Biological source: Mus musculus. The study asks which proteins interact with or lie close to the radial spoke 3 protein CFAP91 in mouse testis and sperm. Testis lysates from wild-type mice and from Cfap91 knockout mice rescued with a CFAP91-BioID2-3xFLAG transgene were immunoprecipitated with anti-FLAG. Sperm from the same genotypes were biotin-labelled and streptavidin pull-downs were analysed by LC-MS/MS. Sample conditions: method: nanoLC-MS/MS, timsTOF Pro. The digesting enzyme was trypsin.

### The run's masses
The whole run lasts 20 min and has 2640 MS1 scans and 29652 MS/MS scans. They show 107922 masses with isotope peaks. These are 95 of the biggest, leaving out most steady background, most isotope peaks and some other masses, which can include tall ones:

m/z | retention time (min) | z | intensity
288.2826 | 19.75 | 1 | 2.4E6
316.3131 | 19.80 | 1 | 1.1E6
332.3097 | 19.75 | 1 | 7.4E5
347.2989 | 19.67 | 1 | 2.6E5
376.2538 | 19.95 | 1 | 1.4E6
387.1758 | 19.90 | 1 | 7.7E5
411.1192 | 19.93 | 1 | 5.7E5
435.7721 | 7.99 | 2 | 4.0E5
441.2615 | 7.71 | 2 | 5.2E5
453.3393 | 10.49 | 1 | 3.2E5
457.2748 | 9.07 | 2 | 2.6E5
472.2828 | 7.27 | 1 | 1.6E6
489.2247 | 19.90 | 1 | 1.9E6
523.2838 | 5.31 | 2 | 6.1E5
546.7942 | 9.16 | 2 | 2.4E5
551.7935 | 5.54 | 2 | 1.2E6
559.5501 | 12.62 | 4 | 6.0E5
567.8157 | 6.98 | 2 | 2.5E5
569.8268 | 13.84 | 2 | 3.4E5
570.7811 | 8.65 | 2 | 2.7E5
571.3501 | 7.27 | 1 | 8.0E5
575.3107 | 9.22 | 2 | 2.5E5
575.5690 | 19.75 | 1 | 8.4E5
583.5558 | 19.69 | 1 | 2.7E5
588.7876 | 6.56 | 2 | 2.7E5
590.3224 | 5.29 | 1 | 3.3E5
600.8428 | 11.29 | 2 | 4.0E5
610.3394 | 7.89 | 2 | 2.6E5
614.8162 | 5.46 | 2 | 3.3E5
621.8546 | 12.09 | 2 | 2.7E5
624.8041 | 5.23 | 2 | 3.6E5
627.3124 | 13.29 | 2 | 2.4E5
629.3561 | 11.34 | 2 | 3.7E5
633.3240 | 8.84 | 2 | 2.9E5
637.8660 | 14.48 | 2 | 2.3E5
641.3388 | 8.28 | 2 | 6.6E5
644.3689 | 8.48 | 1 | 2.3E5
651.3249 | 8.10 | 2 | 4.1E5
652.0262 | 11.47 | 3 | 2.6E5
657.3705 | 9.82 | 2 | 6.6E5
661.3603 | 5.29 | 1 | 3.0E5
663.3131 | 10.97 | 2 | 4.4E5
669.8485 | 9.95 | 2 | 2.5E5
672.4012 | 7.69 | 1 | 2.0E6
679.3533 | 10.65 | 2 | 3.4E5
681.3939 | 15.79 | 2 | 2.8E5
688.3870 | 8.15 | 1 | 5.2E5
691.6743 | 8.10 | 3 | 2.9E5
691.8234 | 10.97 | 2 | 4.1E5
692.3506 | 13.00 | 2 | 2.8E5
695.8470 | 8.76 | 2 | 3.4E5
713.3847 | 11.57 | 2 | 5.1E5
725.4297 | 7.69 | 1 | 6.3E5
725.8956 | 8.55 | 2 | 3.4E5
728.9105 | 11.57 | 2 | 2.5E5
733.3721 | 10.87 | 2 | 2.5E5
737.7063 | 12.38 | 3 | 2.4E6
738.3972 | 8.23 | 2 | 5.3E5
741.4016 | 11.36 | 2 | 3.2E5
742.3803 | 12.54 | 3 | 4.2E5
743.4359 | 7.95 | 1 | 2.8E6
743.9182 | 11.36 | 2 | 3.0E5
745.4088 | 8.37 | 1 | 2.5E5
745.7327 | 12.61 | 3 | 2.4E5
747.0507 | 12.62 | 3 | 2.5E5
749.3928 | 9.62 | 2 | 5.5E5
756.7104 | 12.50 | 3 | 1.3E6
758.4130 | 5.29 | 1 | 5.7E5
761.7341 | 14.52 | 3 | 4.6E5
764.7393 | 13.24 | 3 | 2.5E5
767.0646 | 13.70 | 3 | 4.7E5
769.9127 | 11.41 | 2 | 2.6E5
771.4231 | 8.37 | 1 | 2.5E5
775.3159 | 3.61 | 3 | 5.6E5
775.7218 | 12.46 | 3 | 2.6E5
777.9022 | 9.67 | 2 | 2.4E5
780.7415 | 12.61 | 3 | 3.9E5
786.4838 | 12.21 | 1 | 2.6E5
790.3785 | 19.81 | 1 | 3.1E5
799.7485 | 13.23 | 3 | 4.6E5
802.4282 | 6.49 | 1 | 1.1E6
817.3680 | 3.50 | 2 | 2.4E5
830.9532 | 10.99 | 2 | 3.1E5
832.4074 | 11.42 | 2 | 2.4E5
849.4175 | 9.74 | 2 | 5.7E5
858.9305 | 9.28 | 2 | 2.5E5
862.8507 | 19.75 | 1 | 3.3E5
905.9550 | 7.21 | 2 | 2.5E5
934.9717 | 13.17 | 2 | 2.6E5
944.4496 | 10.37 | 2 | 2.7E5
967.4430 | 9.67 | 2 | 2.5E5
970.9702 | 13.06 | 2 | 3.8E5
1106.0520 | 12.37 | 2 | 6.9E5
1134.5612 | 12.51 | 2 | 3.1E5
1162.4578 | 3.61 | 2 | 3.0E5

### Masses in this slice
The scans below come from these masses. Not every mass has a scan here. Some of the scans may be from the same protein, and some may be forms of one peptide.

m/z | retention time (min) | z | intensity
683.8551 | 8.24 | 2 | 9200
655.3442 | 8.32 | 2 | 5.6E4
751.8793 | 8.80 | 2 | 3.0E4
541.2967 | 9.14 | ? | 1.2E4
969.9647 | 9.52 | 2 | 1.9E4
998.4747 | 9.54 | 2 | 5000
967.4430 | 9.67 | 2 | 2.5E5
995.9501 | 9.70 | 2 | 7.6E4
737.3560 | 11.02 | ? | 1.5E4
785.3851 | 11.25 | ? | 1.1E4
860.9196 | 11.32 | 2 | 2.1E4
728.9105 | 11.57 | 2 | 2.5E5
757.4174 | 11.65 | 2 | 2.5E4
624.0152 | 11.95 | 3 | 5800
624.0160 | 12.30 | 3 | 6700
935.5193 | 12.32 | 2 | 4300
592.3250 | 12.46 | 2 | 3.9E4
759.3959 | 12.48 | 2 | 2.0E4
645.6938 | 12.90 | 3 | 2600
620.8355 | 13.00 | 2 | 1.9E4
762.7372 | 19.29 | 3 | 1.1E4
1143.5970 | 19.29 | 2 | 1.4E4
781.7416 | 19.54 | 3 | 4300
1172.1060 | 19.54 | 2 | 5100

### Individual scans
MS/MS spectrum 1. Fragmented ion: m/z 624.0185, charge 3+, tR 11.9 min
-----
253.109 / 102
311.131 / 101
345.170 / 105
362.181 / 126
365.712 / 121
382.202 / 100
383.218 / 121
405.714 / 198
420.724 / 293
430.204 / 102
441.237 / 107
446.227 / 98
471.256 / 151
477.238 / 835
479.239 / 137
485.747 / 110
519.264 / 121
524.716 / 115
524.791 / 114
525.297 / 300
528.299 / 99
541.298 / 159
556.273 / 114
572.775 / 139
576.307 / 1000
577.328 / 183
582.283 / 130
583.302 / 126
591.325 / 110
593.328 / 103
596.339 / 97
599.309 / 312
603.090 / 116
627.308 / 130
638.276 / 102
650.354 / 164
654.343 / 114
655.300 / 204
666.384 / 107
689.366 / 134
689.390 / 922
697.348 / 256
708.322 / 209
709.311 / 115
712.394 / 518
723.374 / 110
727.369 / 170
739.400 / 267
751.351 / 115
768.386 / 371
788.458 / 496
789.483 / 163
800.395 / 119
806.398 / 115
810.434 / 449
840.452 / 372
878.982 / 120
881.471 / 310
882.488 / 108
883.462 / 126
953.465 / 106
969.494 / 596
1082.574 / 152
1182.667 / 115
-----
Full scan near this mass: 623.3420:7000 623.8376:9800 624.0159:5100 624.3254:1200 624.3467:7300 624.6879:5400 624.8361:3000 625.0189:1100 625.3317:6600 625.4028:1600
First choice: [Carbamidomethyl]-LDKGQIQEIVLVGGSTR
Conf.: possible, 50%
Runners-up: LD[Carbamidomethyl]KGQIQEIVLVGGSTR [unlikely, 15%]; LDK[Carbamidomethyl]GQIQEIVLVGGSTR [unlikely, 10%]
The fragments leave the site open.
Identified fragments for the leading candidate: 471.256 [b4], 477.238 [y5], 576.307 [y6], 582.283 [b5-17], 591.325 [b10^2], 599.309 [b5], 689.390 [y7], 712.394 [b6], 788.458 [y8], 840.452 [b7], 969.494 [b8], 1082.574 [b9]

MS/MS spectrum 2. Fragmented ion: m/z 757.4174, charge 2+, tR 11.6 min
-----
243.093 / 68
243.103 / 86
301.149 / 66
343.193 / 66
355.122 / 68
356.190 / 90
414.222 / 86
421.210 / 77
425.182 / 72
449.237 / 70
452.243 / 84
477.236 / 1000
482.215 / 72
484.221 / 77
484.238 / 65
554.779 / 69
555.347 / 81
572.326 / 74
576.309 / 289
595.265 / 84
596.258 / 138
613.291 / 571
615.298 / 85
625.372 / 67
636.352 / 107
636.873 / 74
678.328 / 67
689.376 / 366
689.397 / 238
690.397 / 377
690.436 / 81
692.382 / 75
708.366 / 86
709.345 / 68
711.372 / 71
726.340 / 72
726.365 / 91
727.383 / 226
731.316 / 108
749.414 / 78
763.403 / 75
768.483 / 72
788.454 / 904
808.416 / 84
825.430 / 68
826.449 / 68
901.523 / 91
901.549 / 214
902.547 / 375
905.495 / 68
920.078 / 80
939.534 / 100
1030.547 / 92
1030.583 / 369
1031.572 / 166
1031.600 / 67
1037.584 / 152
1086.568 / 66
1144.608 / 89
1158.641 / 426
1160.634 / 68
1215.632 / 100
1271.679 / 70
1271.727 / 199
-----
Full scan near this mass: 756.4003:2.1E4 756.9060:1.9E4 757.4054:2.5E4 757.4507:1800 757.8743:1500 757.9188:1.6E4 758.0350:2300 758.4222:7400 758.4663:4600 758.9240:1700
First choice: [Carbamidomethyl]-GQIQEIVLVGGSTR
Conf.: unlikely, 25%
Runners-up: -
Identified fragments: 243.103 [b2], 301.149 [int. VGGS], 356.190 [b3], 477.236 [y5], 576.309 [y6], 596.258 [b5-17], 613.291 [b5], 689.397 [y7], 708.366 [b6-18], 709.345 [b6-17], 726.365 [b6], 788.454 [y8], 808.416 [b7-17], 825.430 [b7], 901.549 [y9], 1030.583 [y10], 1037.584 [b9], 1158.641 [y11], 1271.727 [y12]

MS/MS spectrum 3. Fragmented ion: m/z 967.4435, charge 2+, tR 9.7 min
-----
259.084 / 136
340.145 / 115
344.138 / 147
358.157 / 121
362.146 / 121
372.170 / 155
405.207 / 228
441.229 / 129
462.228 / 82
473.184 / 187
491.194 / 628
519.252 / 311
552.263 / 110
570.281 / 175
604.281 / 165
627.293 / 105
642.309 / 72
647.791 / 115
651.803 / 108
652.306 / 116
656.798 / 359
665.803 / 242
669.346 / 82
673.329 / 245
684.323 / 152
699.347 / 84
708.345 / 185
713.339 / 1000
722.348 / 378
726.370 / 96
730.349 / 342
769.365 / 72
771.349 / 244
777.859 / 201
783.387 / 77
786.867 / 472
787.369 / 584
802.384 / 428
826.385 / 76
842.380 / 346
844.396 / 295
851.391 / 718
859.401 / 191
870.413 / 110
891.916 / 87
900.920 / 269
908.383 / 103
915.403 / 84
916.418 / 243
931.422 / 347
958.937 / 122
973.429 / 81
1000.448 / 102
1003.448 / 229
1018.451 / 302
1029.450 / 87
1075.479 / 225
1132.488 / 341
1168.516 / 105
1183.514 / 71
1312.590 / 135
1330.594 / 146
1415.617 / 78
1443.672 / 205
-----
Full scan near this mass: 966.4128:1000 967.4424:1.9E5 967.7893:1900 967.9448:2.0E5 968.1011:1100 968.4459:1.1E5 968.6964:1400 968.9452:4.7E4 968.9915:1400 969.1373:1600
First choice: LYQGGPGGGGSSGGPTIEEVD
Conf.: confident, 99%
Runners-up: -
Identified fragments: 340.145 [int. EEV-18], 344.138 [y3-18], 358.157 [int. EEV], 362.146 [y3], 405.207 [b3], 441.229 [int. PTIE], 462.228 [b4], 473.184 [y4-18], 491.194 [y4], 519.252 [b5], 604.281 [y5], 673.329 [b7], 730.349 [b8], 769.365 [b9-18], 787.369 [b9], 802.384 [y7], 826.385 [b10-18], 844.396 [b10], 859.401 [y8], 916.418 [y9], 931.422 [b11], 958.937 [precursor-17^2], 1000.448 [b12-18], 1003.448 [y10], 1018.451 [b12], 1075.479 [b13], 1132.488 [b14], 1312.590 [b16-18], 1330.594 [b16], 1415.617 [y16], 1443.672 [b17]

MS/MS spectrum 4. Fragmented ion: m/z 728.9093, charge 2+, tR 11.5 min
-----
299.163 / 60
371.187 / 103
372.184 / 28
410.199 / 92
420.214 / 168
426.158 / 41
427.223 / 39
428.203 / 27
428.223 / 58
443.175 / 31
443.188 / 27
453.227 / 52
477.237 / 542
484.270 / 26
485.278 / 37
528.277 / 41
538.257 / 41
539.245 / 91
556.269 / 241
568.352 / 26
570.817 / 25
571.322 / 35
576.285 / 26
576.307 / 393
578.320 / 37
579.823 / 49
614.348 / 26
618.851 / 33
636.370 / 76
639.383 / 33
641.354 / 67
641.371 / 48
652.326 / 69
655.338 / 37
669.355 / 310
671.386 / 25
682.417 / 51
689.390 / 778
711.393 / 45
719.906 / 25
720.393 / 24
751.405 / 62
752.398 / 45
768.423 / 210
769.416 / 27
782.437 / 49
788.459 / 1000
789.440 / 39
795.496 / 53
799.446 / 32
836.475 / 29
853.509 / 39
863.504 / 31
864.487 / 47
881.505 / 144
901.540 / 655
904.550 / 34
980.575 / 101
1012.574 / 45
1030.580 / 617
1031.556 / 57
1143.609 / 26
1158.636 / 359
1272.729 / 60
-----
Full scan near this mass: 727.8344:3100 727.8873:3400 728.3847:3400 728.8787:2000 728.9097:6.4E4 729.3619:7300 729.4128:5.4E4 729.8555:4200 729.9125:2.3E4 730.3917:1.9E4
First choice: GQIQEIVLVGGSTR
Conf.: confident, 99%
Runners-up: -
Identified fragments: 371.187 [int. IQE], 410.199 [b4-17], 420.214 [y4], 427.223 [b4], 477.237 [y5], 484.270 [int. IQEI], 528.277 [a5], 538.257 [b5-18], 539.245 [b5-17], 556.269 [b5], 570.817 [y11-18^2], 571.322 [y11-17^2], 576.307 [y6], 579.823 [y11^2], 636.370 [y12^2], 641.354 [a6], 652.326 [b6-17], 669.355 [b6], 671.386 [y7-18], 689.390 [y7], 719.906 [precursor-18^2], 720.393 [precursor-17^2], 751.405 [b7-17], 768.423 [b7], 788.459 [y8], 853.509 [a8], 863.504 [b8-18], 864.487 [b8-17], 881.505 [b8], 901.540 [y9], 980.575 [b9], 1012.574 [y10-18], 1030.580 [y10], 1158.636 [y11]

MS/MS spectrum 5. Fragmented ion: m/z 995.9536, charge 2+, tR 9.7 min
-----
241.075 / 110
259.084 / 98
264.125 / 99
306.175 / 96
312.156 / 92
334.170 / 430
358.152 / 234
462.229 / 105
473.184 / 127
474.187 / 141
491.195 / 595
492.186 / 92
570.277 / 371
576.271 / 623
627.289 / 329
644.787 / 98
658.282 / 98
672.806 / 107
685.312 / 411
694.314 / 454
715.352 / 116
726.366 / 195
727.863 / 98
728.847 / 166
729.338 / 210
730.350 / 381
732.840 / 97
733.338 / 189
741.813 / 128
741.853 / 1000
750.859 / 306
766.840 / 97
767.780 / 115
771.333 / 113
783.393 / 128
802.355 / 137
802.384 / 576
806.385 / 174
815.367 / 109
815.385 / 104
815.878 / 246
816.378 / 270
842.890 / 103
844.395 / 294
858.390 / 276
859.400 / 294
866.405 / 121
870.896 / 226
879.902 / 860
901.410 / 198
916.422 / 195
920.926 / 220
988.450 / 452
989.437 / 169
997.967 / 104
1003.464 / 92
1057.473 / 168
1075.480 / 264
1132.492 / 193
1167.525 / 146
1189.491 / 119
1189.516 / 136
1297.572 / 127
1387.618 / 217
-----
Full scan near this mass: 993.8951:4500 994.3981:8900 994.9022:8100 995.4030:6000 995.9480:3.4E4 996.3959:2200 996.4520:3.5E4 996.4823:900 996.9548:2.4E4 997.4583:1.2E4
Against scan 3, this peptide measures about 57.02 Da heavier. Recurring here: scan 3's y4, y7, y8, y9 and y10. Moved by the same mass: scan 3's b3 to 462.229, b5 to 576.271, b7 to 730.350, b9 to 844.395, b10 to 901.410.
First choice: [Carbamidomethyl]-LYQGGPGGGGSSGGPTIEEVD
Conf.: possible, 50%
Runners-up: -
Identified fragments: 306.175 [a2], 334.170 [b2], 462.229 [b3], 473.184 [y4-18], 491.195 [y4], 570.277 [int. PTIEE], 576.271 [b5], 730.350 [b7], 802.384 [y7], 844.395 [b9], 859.400 [y8], 901.410 [b10], 916.422 [y9], 988.450 [b11], 1003.464 [y10], 1057.473 [b12-18], 1075.480 [b12], 1132.492 [b13], 1189.516 [b14], 1387.618 [b16]

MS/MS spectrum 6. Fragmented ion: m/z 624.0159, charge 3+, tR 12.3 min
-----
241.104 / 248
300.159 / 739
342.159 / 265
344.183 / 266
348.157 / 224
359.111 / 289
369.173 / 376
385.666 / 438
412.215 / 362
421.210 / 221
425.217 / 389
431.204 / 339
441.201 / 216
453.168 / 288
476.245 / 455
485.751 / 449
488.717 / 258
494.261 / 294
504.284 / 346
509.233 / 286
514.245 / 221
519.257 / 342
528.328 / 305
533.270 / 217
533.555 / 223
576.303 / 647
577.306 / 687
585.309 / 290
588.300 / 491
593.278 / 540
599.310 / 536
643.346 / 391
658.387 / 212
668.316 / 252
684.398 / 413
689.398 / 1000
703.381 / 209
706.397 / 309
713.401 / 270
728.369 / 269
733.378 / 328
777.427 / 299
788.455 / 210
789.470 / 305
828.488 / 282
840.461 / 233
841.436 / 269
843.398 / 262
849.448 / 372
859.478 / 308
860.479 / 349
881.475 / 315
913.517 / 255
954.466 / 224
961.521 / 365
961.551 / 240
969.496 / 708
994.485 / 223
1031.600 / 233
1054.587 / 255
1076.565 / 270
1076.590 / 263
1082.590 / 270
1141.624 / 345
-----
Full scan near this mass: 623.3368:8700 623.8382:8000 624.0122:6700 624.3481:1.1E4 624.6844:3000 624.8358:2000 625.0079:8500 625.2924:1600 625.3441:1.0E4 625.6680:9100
First choice: [Carbamidomethyl]-LDKGQIQEIVLVGGSTR
Conf.: unlikely, 25%
Runners-up: LD[Carbamidomethyl]KGQIQEIVLVGGSTR [unlikely, 5%]
The fragments leave the site open.
Identified fragments for the leading candidate: 300.159 [b5^2], 412.215 [b7-17^2], 476.245 [b8-18^2], 533.270 [b9-17^2], 576.303 [y6], 599.310 [b5], 689.398 [y7], 788.455 [y8], 840.461 [b7], 969.496 [b8], 1054.587 [a9], 1082.590 [b9], 1141.624 [y11-17]

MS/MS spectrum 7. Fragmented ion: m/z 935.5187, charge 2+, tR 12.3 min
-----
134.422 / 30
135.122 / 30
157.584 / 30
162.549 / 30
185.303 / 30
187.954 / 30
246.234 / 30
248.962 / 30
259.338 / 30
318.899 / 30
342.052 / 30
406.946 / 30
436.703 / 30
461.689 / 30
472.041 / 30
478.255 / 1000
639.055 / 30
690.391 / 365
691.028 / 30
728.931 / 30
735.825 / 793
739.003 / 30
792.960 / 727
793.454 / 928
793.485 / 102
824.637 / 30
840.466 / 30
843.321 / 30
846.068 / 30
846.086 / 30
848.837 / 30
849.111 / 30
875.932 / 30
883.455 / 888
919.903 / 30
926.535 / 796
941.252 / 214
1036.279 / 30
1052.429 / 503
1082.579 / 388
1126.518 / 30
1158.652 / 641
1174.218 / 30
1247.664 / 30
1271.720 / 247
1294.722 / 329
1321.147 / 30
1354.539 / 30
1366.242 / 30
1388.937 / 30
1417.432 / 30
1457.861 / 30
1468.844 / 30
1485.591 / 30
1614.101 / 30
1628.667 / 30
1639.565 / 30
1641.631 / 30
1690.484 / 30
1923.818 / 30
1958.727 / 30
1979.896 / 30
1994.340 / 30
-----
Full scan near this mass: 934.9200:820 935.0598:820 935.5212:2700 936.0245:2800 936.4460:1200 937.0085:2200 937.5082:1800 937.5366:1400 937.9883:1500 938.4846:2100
First choice: no confident match

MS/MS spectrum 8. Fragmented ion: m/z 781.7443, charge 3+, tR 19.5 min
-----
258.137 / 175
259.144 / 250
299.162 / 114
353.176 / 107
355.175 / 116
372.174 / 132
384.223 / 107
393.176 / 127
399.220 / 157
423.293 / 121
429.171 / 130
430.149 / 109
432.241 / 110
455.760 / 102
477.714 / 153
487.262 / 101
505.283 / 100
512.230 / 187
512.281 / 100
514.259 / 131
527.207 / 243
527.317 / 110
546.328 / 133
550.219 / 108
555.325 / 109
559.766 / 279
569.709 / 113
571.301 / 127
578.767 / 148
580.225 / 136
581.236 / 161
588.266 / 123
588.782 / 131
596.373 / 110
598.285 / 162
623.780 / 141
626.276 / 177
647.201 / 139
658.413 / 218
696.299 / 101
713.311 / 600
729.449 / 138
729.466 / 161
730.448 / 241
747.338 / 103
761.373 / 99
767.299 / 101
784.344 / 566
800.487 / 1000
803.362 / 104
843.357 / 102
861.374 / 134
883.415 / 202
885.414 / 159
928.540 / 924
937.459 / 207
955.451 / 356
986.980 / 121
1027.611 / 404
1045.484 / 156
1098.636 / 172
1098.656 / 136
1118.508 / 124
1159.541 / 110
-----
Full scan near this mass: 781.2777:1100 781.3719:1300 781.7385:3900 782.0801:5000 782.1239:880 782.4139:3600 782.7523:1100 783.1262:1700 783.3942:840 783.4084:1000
First choice: [Carbamidomethyl]-SINPDEAVAYGAAVQAAILIGDK
Conf.: unlikely, 35%
Runners-up: -
Identified fragments: 384.223 [int. QAAI], 399.220 [int. LIGD], 432.241 [y4], 527.317 [y5-18], 658.413 [y6], 713.311 [b6], 729.449 [y7], 784.344 [b7], 800.487 [y8], 883.415 [b8], 928.540 [y9], 1027.611 [y10], 1098.656 [y11]

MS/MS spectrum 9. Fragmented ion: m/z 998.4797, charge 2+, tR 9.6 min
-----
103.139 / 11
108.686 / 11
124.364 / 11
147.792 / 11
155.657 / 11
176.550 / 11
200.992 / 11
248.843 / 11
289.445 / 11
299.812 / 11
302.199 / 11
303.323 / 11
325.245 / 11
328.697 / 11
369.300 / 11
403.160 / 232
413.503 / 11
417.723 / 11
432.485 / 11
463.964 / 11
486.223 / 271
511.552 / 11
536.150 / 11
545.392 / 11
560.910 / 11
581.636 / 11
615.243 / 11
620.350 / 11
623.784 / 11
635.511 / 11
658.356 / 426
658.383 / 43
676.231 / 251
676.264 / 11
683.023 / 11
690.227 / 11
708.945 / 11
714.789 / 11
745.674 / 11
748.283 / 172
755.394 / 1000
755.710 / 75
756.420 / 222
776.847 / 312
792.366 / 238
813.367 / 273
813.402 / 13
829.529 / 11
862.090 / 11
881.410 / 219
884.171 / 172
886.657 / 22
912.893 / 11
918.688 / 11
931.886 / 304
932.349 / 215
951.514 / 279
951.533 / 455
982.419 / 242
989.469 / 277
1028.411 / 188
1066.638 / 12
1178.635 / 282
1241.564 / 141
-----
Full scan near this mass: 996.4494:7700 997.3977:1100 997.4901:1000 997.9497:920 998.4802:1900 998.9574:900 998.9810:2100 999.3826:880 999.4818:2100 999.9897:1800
First choice: no reliable match

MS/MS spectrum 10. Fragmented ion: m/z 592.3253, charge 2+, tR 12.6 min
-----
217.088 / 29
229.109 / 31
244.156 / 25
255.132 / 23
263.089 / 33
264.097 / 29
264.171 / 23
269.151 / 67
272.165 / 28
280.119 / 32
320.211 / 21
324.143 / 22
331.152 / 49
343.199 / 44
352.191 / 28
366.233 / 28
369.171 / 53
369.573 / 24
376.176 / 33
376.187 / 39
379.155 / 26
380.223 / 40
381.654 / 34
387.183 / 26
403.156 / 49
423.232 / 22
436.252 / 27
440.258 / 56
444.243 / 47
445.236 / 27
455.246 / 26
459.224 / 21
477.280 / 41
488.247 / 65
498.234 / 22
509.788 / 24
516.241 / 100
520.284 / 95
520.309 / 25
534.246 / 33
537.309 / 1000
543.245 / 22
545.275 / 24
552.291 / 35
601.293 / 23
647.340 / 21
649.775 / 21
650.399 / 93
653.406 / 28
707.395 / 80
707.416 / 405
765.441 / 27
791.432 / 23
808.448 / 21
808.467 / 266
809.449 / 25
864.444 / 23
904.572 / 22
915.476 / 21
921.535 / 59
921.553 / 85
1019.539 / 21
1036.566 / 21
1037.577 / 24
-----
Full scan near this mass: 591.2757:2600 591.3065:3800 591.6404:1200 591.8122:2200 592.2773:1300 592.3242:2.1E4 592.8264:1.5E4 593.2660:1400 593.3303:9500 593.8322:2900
First choice: FDLTGIPPAPR
Conf.: confident, 99%
Runners-up: -
Identified fragments: 376.187 [b3], 423.232 [y4-17], 440.258 [y4], 459.224 [b4-18], 509.788 [y10-18^2], 516.241 [b5-18], 520.284 [y5-17], 534.246 [b5], 537.309 [y5], 647.340 [b6], 650.399 [y6], 707.416 [y7], 791.432 [y8-17], 808.467 [y8], 921.553 [y9], 1019.539 [y10-17], 1036.566 [y10], 1037.577 [y10 iso1]

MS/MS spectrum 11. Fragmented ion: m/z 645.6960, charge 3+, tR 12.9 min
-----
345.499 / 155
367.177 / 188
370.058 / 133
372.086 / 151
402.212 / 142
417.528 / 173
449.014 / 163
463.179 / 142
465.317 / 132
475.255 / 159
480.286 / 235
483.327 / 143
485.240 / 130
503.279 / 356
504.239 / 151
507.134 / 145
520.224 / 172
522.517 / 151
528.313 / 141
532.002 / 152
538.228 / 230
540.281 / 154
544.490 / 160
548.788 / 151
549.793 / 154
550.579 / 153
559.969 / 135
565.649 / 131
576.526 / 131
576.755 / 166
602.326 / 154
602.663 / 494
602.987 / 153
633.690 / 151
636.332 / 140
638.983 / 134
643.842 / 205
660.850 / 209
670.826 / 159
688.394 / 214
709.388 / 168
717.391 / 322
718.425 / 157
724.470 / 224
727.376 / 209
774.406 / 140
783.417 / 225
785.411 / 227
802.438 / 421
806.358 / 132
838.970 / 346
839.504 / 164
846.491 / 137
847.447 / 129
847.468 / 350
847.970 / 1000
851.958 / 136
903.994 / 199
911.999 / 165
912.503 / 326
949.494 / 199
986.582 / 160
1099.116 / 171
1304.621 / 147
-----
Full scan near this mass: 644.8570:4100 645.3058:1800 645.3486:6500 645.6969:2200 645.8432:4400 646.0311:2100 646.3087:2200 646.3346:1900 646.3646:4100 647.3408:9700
First choice: IQKLLQDFFNGKELNK
Conf.: confident, 99%
Runners-up: -
Identified fragments: 465.317 [b4-18], 475.255 [y8^2], 483.327 [b4], 503.279 [y4], 538.228 [int. QDFF], 540.281 [y9-17^2], 548.788 [y9^2], 643.842 [b11-18^2], 688.394 [y6], 724.470 [b6], 774.406 [y13-18^2], 783.417 [y13^2], 785.411 [y7-17], 802.438 [y7], 839.504 [b7], 847.468 [y14^2], 949.494 [y8]

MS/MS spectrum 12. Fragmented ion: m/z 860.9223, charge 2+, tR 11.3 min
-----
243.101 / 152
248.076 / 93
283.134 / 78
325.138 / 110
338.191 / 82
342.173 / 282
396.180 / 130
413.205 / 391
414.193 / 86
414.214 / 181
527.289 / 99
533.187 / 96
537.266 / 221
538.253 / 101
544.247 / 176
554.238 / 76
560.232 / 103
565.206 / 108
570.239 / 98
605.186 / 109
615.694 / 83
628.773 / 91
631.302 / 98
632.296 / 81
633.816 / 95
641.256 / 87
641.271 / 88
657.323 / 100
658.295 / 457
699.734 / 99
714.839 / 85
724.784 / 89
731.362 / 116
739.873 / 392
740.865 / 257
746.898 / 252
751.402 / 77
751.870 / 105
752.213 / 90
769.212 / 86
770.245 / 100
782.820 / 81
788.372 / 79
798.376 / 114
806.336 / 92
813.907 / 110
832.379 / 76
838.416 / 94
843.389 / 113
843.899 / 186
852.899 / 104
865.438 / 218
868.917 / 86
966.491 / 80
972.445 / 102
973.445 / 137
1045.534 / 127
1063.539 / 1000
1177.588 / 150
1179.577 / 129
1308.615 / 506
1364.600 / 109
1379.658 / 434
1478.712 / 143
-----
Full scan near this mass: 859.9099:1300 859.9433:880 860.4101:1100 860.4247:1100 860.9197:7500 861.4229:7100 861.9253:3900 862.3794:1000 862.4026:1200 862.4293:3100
First choice: NQVAMNPTNTIFD[Carbamidomethyl]AK
Conf.: likely, 70%
Runners-up: -
Identified fragments: 342.173 [b3], 396.180 [b4-17], 537.266 [y4], 544.247 [b5], 641.271 [b6-17], 658.295 [b6], 731.362 [y13-17^2], 739.873 [y13^2], 751.402 [y6], 865.438 [y7], 966.491 [y8], 1045.534 [y9-18], 1063.539 [y9], 1177.588 [y10], 1308.615 [y11], 1379.658 [y12], 1478.712 [y13]

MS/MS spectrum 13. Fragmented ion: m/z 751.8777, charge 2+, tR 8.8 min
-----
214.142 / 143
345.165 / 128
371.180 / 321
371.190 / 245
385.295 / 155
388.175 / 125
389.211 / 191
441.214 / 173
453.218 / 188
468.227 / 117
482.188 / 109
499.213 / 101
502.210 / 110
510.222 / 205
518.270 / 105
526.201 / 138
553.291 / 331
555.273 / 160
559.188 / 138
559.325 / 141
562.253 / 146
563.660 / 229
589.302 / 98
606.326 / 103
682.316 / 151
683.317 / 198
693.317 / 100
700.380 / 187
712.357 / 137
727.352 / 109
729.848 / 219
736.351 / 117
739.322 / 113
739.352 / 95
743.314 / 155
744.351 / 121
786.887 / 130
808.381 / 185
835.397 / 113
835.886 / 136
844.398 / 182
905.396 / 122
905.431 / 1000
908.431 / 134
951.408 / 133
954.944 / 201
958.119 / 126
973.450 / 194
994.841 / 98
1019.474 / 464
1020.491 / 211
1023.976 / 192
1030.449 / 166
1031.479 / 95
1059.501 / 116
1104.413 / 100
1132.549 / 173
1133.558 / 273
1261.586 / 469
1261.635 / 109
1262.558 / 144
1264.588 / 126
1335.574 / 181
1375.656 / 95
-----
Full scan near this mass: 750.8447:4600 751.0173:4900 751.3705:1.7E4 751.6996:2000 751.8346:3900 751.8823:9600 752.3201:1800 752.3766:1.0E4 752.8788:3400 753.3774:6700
First choice: not identified

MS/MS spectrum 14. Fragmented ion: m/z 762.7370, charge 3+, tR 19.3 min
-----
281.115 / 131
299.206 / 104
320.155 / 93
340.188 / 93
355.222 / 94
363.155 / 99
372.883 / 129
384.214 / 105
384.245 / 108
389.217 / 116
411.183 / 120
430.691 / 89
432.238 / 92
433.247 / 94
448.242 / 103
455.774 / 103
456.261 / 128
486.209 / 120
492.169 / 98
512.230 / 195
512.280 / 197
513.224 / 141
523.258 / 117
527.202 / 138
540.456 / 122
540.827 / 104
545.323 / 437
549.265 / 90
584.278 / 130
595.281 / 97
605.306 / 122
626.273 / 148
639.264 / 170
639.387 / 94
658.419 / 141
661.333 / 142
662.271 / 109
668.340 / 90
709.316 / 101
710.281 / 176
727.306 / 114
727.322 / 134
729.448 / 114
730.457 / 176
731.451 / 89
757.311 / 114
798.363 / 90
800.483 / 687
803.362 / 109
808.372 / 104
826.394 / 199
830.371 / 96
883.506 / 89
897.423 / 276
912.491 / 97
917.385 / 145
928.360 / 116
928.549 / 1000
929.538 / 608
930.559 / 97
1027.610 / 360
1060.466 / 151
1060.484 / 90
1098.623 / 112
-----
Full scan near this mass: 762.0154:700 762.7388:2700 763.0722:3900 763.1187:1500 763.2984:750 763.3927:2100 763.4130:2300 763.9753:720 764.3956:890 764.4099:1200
First choice: SINPDEAVAYGAAVQAAILIGDK
Conf.: confident, 99%
Runners-up: -
Identified fragments: 432.238 [y4], 455.774 [y9-18^2], 456.261 [y9-17^2], 512.230 [int. PDEAV], 540.827 [y11-18^2], 545.323 [y5], 639.264 [b6-17], 658.419 [y6], 709.316 [b7-18], 727.322 [b7], 729.448 [y7], 800.483 [y8], 808.372 [b8-18], 826.394 [b8], 897.423 [b9], 928.549 [y9], 1027.610 [y10], 1060.484 [b10]

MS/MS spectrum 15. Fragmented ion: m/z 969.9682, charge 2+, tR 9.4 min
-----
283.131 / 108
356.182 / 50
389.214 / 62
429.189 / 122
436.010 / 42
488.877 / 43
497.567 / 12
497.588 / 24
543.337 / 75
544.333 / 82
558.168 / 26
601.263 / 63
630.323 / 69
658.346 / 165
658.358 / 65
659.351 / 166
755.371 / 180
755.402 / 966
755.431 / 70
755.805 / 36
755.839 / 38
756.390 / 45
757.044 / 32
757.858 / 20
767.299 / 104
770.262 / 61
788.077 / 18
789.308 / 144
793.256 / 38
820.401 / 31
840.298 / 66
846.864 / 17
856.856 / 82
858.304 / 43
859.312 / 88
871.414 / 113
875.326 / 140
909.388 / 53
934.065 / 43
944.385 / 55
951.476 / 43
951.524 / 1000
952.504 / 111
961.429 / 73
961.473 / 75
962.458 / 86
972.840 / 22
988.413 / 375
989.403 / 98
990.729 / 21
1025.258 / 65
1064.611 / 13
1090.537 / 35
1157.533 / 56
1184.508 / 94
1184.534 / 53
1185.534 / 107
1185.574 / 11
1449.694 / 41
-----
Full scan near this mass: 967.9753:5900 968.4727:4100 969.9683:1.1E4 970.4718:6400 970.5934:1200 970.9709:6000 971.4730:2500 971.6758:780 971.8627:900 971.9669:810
First choice: QATQGDC[Carbamidomethyl]NIPVPPATDVR
Conf.: probable, 90%
Runners-up: -
Identified fragments: 389.214 [y3], 601.263 [b6], 658.346 [y6], 755.402 [y7], 858.304 [b8-17], 875.326 [b8], 951.524 [y9], 988.413 [b9], 1064.611 [y10], 1184.534 [b11], 1449.694 [b14]

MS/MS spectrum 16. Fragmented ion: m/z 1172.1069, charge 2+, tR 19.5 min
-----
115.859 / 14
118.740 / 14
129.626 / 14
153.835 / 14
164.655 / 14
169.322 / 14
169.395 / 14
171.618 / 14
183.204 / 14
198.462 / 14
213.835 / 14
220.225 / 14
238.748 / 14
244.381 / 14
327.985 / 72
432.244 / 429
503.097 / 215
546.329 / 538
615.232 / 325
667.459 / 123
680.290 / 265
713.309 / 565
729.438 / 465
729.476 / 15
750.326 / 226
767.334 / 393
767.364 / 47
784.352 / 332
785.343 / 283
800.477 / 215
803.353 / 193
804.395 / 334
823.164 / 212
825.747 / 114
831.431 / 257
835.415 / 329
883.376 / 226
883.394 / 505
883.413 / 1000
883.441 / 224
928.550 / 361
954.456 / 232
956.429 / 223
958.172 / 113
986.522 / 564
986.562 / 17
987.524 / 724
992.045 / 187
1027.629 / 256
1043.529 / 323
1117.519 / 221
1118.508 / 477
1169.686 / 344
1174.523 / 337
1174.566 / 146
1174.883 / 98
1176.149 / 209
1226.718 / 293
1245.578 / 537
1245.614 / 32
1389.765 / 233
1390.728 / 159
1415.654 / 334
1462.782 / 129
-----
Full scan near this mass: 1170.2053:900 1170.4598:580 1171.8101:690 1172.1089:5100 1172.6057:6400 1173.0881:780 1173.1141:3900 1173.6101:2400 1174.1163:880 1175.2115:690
Against scan 14, this peptide measures about 57.01 Da heavier. Shared peaks include scan 14's y4, y7, y8, y9 and y10. Shifted by that mass: scan 14's b8 to 883.413, b10 to 1117.519.
First choice: [Carbamidomethyl]-SINPDEAVAYGAAVQAAILIGDK
Conf.: likely, 75%
Runners-up: -
Identified fragments: 432.244 [y4], 713.309 [b6], 729.438 [y7], 767.334 [b7-17], 784.352 [b7], 800.477 [y8], 883.413 [b8], 928.550 [y9], 954.456 [b9], 986.522 [y20^2], 1027.629 [y10], 1043.529 [y21^2], 1117.519 [b10], 1169.686 [y12], 1174.523 [b11], 1226.718 [y13], 1245.578 [b12], 1389.765 [y14], 1415.654 [b14]

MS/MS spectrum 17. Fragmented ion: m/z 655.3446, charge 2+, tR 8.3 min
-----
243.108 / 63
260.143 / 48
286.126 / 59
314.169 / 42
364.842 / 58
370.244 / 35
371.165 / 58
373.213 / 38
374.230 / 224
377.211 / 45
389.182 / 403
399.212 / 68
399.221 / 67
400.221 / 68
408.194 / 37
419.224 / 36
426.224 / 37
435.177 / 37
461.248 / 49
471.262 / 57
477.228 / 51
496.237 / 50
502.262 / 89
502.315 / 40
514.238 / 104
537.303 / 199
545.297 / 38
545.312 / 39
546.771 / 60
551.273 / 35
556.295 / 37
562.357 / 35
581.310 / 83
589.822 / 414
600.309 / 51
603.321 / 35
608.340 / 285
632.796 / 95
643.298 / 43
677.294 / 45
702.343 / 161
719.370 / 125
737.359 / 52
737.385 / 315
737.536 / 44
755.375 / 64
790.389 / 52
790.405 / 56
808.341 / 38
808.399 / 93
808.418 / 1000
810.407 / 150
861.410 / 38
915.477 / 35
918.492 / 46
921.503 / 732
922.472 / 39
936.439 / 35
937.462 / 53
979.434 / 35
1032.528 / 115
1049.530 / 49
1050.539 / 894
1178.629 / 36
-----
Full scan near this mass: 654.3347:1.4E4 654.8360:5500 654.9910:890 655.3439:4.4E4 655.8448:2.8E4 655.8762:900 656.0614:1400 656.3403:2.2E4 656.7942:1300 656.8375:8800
First choice: MKEIAEAYLGGK
Conf.: confident, 99%
Runners-up: -
Identified fragments: 260.143 [b2], 314.169 [int. EIA], 389.182 [b3], 461.248 [y9^2], 502.262 [b4], 537.303 [y5], 581.310 [y11-17^2], 589.822 [y11^2], 608.340 [y6], 702.343 [b6], 719.370 [y7-18], 737.385 [y7], 755.375 [b7-18], 790.405 [y8-18], 808.418 [y8], 921.503 [y9], 936.439 [b8], 1032.528 [y10-18], 1049.530 [b9], 1050.539 [y10], 1178.629 [y11]

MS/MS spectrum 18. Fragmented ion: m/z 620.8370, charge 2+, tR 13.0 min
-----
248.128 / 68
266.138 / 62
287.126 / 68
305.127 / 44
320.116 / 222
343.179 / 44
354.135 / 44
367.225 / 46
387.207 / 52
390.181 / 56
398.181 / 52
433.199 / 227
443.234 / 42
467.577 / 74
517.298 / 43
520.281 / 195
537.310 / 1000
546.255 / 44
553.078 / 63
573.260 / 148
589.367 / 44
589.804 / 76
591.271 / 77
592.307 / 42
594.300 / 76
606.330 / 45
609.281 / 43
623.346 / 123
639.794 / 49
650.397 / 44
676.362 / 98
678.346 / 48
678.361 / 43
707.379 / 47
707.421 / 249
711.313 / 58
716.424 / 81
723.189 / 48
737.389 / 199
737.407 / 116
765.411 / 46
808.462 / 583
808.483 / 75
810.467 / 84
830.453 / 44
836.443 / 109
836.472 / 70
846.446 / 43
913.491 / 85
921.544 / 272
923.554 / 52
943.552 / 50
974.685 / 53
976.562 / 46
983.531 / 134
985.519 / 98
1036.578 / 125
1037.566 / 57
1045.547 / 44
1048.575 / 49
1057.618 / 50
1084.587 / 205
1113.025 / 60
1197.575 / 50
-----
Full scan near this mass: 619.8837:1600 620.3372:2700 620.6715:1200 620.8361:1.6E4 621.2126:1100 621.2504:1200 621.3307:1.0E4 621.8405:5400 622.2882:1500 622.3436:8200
Against scan 10, the neutral mass is about 57.02 Da heavier. Shared peaks include scan 10's y5, y6, y7, y8, y9 and y10. Moved by the same mass: that scan's b3 to 433.199, b5 to 591.271.
First choice: [Carbamidomethyl]-FDLTGIPPAPR
Conf.: likely, 75%
Runners-up: -
Identified fragments: 320.116 [b2], 433.199 [b3], 520.281 [y5-17], 537.310 [y5], 573.260 [b5-18], 591.271 [b5], 650.397 [y6], 707.421 [y7], 808.462 [y8], 921.544 [y9], 1036.578 [y10]

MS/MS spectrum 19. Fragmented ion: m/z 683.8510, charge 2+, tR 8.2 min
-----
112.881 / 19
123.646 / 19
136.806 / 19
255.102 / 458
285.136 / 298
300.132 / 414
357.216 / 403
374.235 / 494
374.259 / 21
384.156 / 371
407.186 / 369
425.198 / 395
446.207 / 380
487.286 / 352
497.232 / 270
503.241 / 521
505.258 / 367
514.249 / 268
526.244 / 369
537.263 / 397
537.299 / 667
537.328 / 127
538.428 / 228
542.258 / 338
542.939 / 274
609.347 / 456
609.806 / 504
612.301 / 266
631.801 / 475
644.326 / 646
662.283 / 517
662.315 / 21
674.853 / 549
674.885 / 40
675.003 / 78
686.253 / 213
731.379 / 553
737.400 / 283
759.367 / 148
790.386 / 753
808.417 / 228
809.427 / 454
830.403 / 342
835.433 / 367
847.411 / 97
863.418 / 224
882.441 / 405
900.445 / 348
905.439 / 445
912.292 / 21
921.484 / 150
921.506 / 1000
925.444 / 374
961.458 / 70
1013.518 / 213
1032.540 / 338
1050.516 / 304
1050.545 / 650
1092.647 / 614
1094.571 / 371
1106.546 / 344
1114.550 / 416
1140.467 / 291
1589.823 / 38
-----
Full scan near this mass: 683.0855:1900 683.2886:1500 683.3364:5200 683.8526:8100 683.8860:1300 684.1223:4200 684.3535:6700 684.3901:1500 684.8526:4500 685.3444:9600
First choice: M[Carbamidomethyl]KEIAEAYLGGK
Conf.: unlikely, 35%
Runners-up: MK[Carbamidomethyl]EIAEAYLGGK [unlikely, 15%]; [Carbamidomethyl]-MKEIAEAYLGGK [unlikely, 15%]
The fragments leave the site open.
Identified fragments for the leading candidate: 300.132 [b2-17], 357.216 [y4-17], 374.235 [y4], 407.186 [b7-17^2], 446.207 [b3], 497.232 [b8^2], 537.299 [y5], 542.258 [b4-17], 674.853 [precursor-18^2], 759.367 [b6], 808.417 [y8], 830.403 [b7], 921.506 [y9], 1032.540 [y10-18], 1050.545 [y10], 1106.546 [b9]

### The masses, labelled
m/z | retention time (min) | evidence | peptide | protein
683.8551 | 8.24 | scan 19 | M[Carbamidomethyl]KEIAEAYLGGK (only a guess) | Hspa2, if the peptide is right
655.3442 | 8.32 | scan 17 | MKEIAEAYLGGK | Hspa2
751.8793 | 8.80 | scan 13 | unknown | -
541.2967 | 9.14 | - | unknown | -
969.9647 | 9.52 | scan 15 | QATQGDC[Carbamidomethyl]NIPVPPATDVR | Dbil5
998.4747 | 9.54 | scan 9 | unknown | -
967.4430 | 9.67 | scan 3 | LYQGGPGGGGSSGGPTIEEVD | Hspa2
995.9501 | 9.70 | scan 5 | [Carbamidomethyl]-LYQGGPGGGGSSGGPTIEEVD (uncertain) | Hspa2, if the peptide is right
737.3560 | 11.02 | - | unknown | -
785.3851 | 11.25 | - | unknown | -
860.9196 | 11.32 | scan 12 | NQVAMNPTNTIFD[Carbamidomethyl]AK (uncertain) | Hspa2, if the peptide is right
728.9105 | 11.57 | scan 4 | GQIQEIVLVGGSTR | Hspa2
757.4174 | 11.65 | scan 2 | [Carbamidomethyl]-GQIQEIVLVGGSTR (only a guess) | Hspa2, if the peptide is right
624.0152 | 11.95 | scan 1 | [Carbamidomethyl]-LDKGQIQEIVLVGGSTR (only a guess) | Hspa2, if the peptide is right
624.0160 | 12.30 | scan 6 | [Carbamidomethyl]-LDKGQIQEIVLVGGSTR (only a guess) | Hspa2, if the peptide is right
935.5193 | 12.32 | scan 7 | unknown | -
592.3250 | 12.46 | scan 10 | FDLTGIPPAPR | Hspa2 (or a close relative)
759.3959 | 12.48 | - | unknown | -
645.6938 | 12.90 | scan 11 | IQKLLQDFFNGKELNK | Hspa2 (or a close relative)
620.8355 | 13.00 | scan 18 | [Carbamidomethyl]-FDLTGIPPAPR (uncertain) | Hspa2 (or a close relative), if the peptide is right
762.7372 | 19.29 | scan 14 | SINPDEAVAYGAAVQAAILIGDK | Hspa2
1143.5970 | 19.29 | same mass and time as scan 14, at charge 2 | SINPDEAVAYGAAVQAAILIGDK | Hspa2
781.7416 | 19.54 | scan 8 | [Carbamidomethyl]-SINPDEAVAYGAAVQAAILIGDK (only a guess) | Hspa2, if the peptide is right
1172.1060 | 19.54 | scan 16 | [Carbamidomethyl]-SINPDEAVAYGAAVQAAILIGDK (uncertain) | Hspa2, if the peptide is right

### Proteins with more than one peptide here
- Scans 3, 4, 10, 11, 14 and 17: 6 peptides of Heat shock-related 70 kDa protein 2 (Hspa2, P17156). These scans cover residues 128-139, 332-345, 349-387, 462-472 and 613-633 of its 633 residues. 2 of the peptides could also come from a close relative. Scans 1, 2, 5, 6, 8, 12, 16, 18 and 19 may belong here too.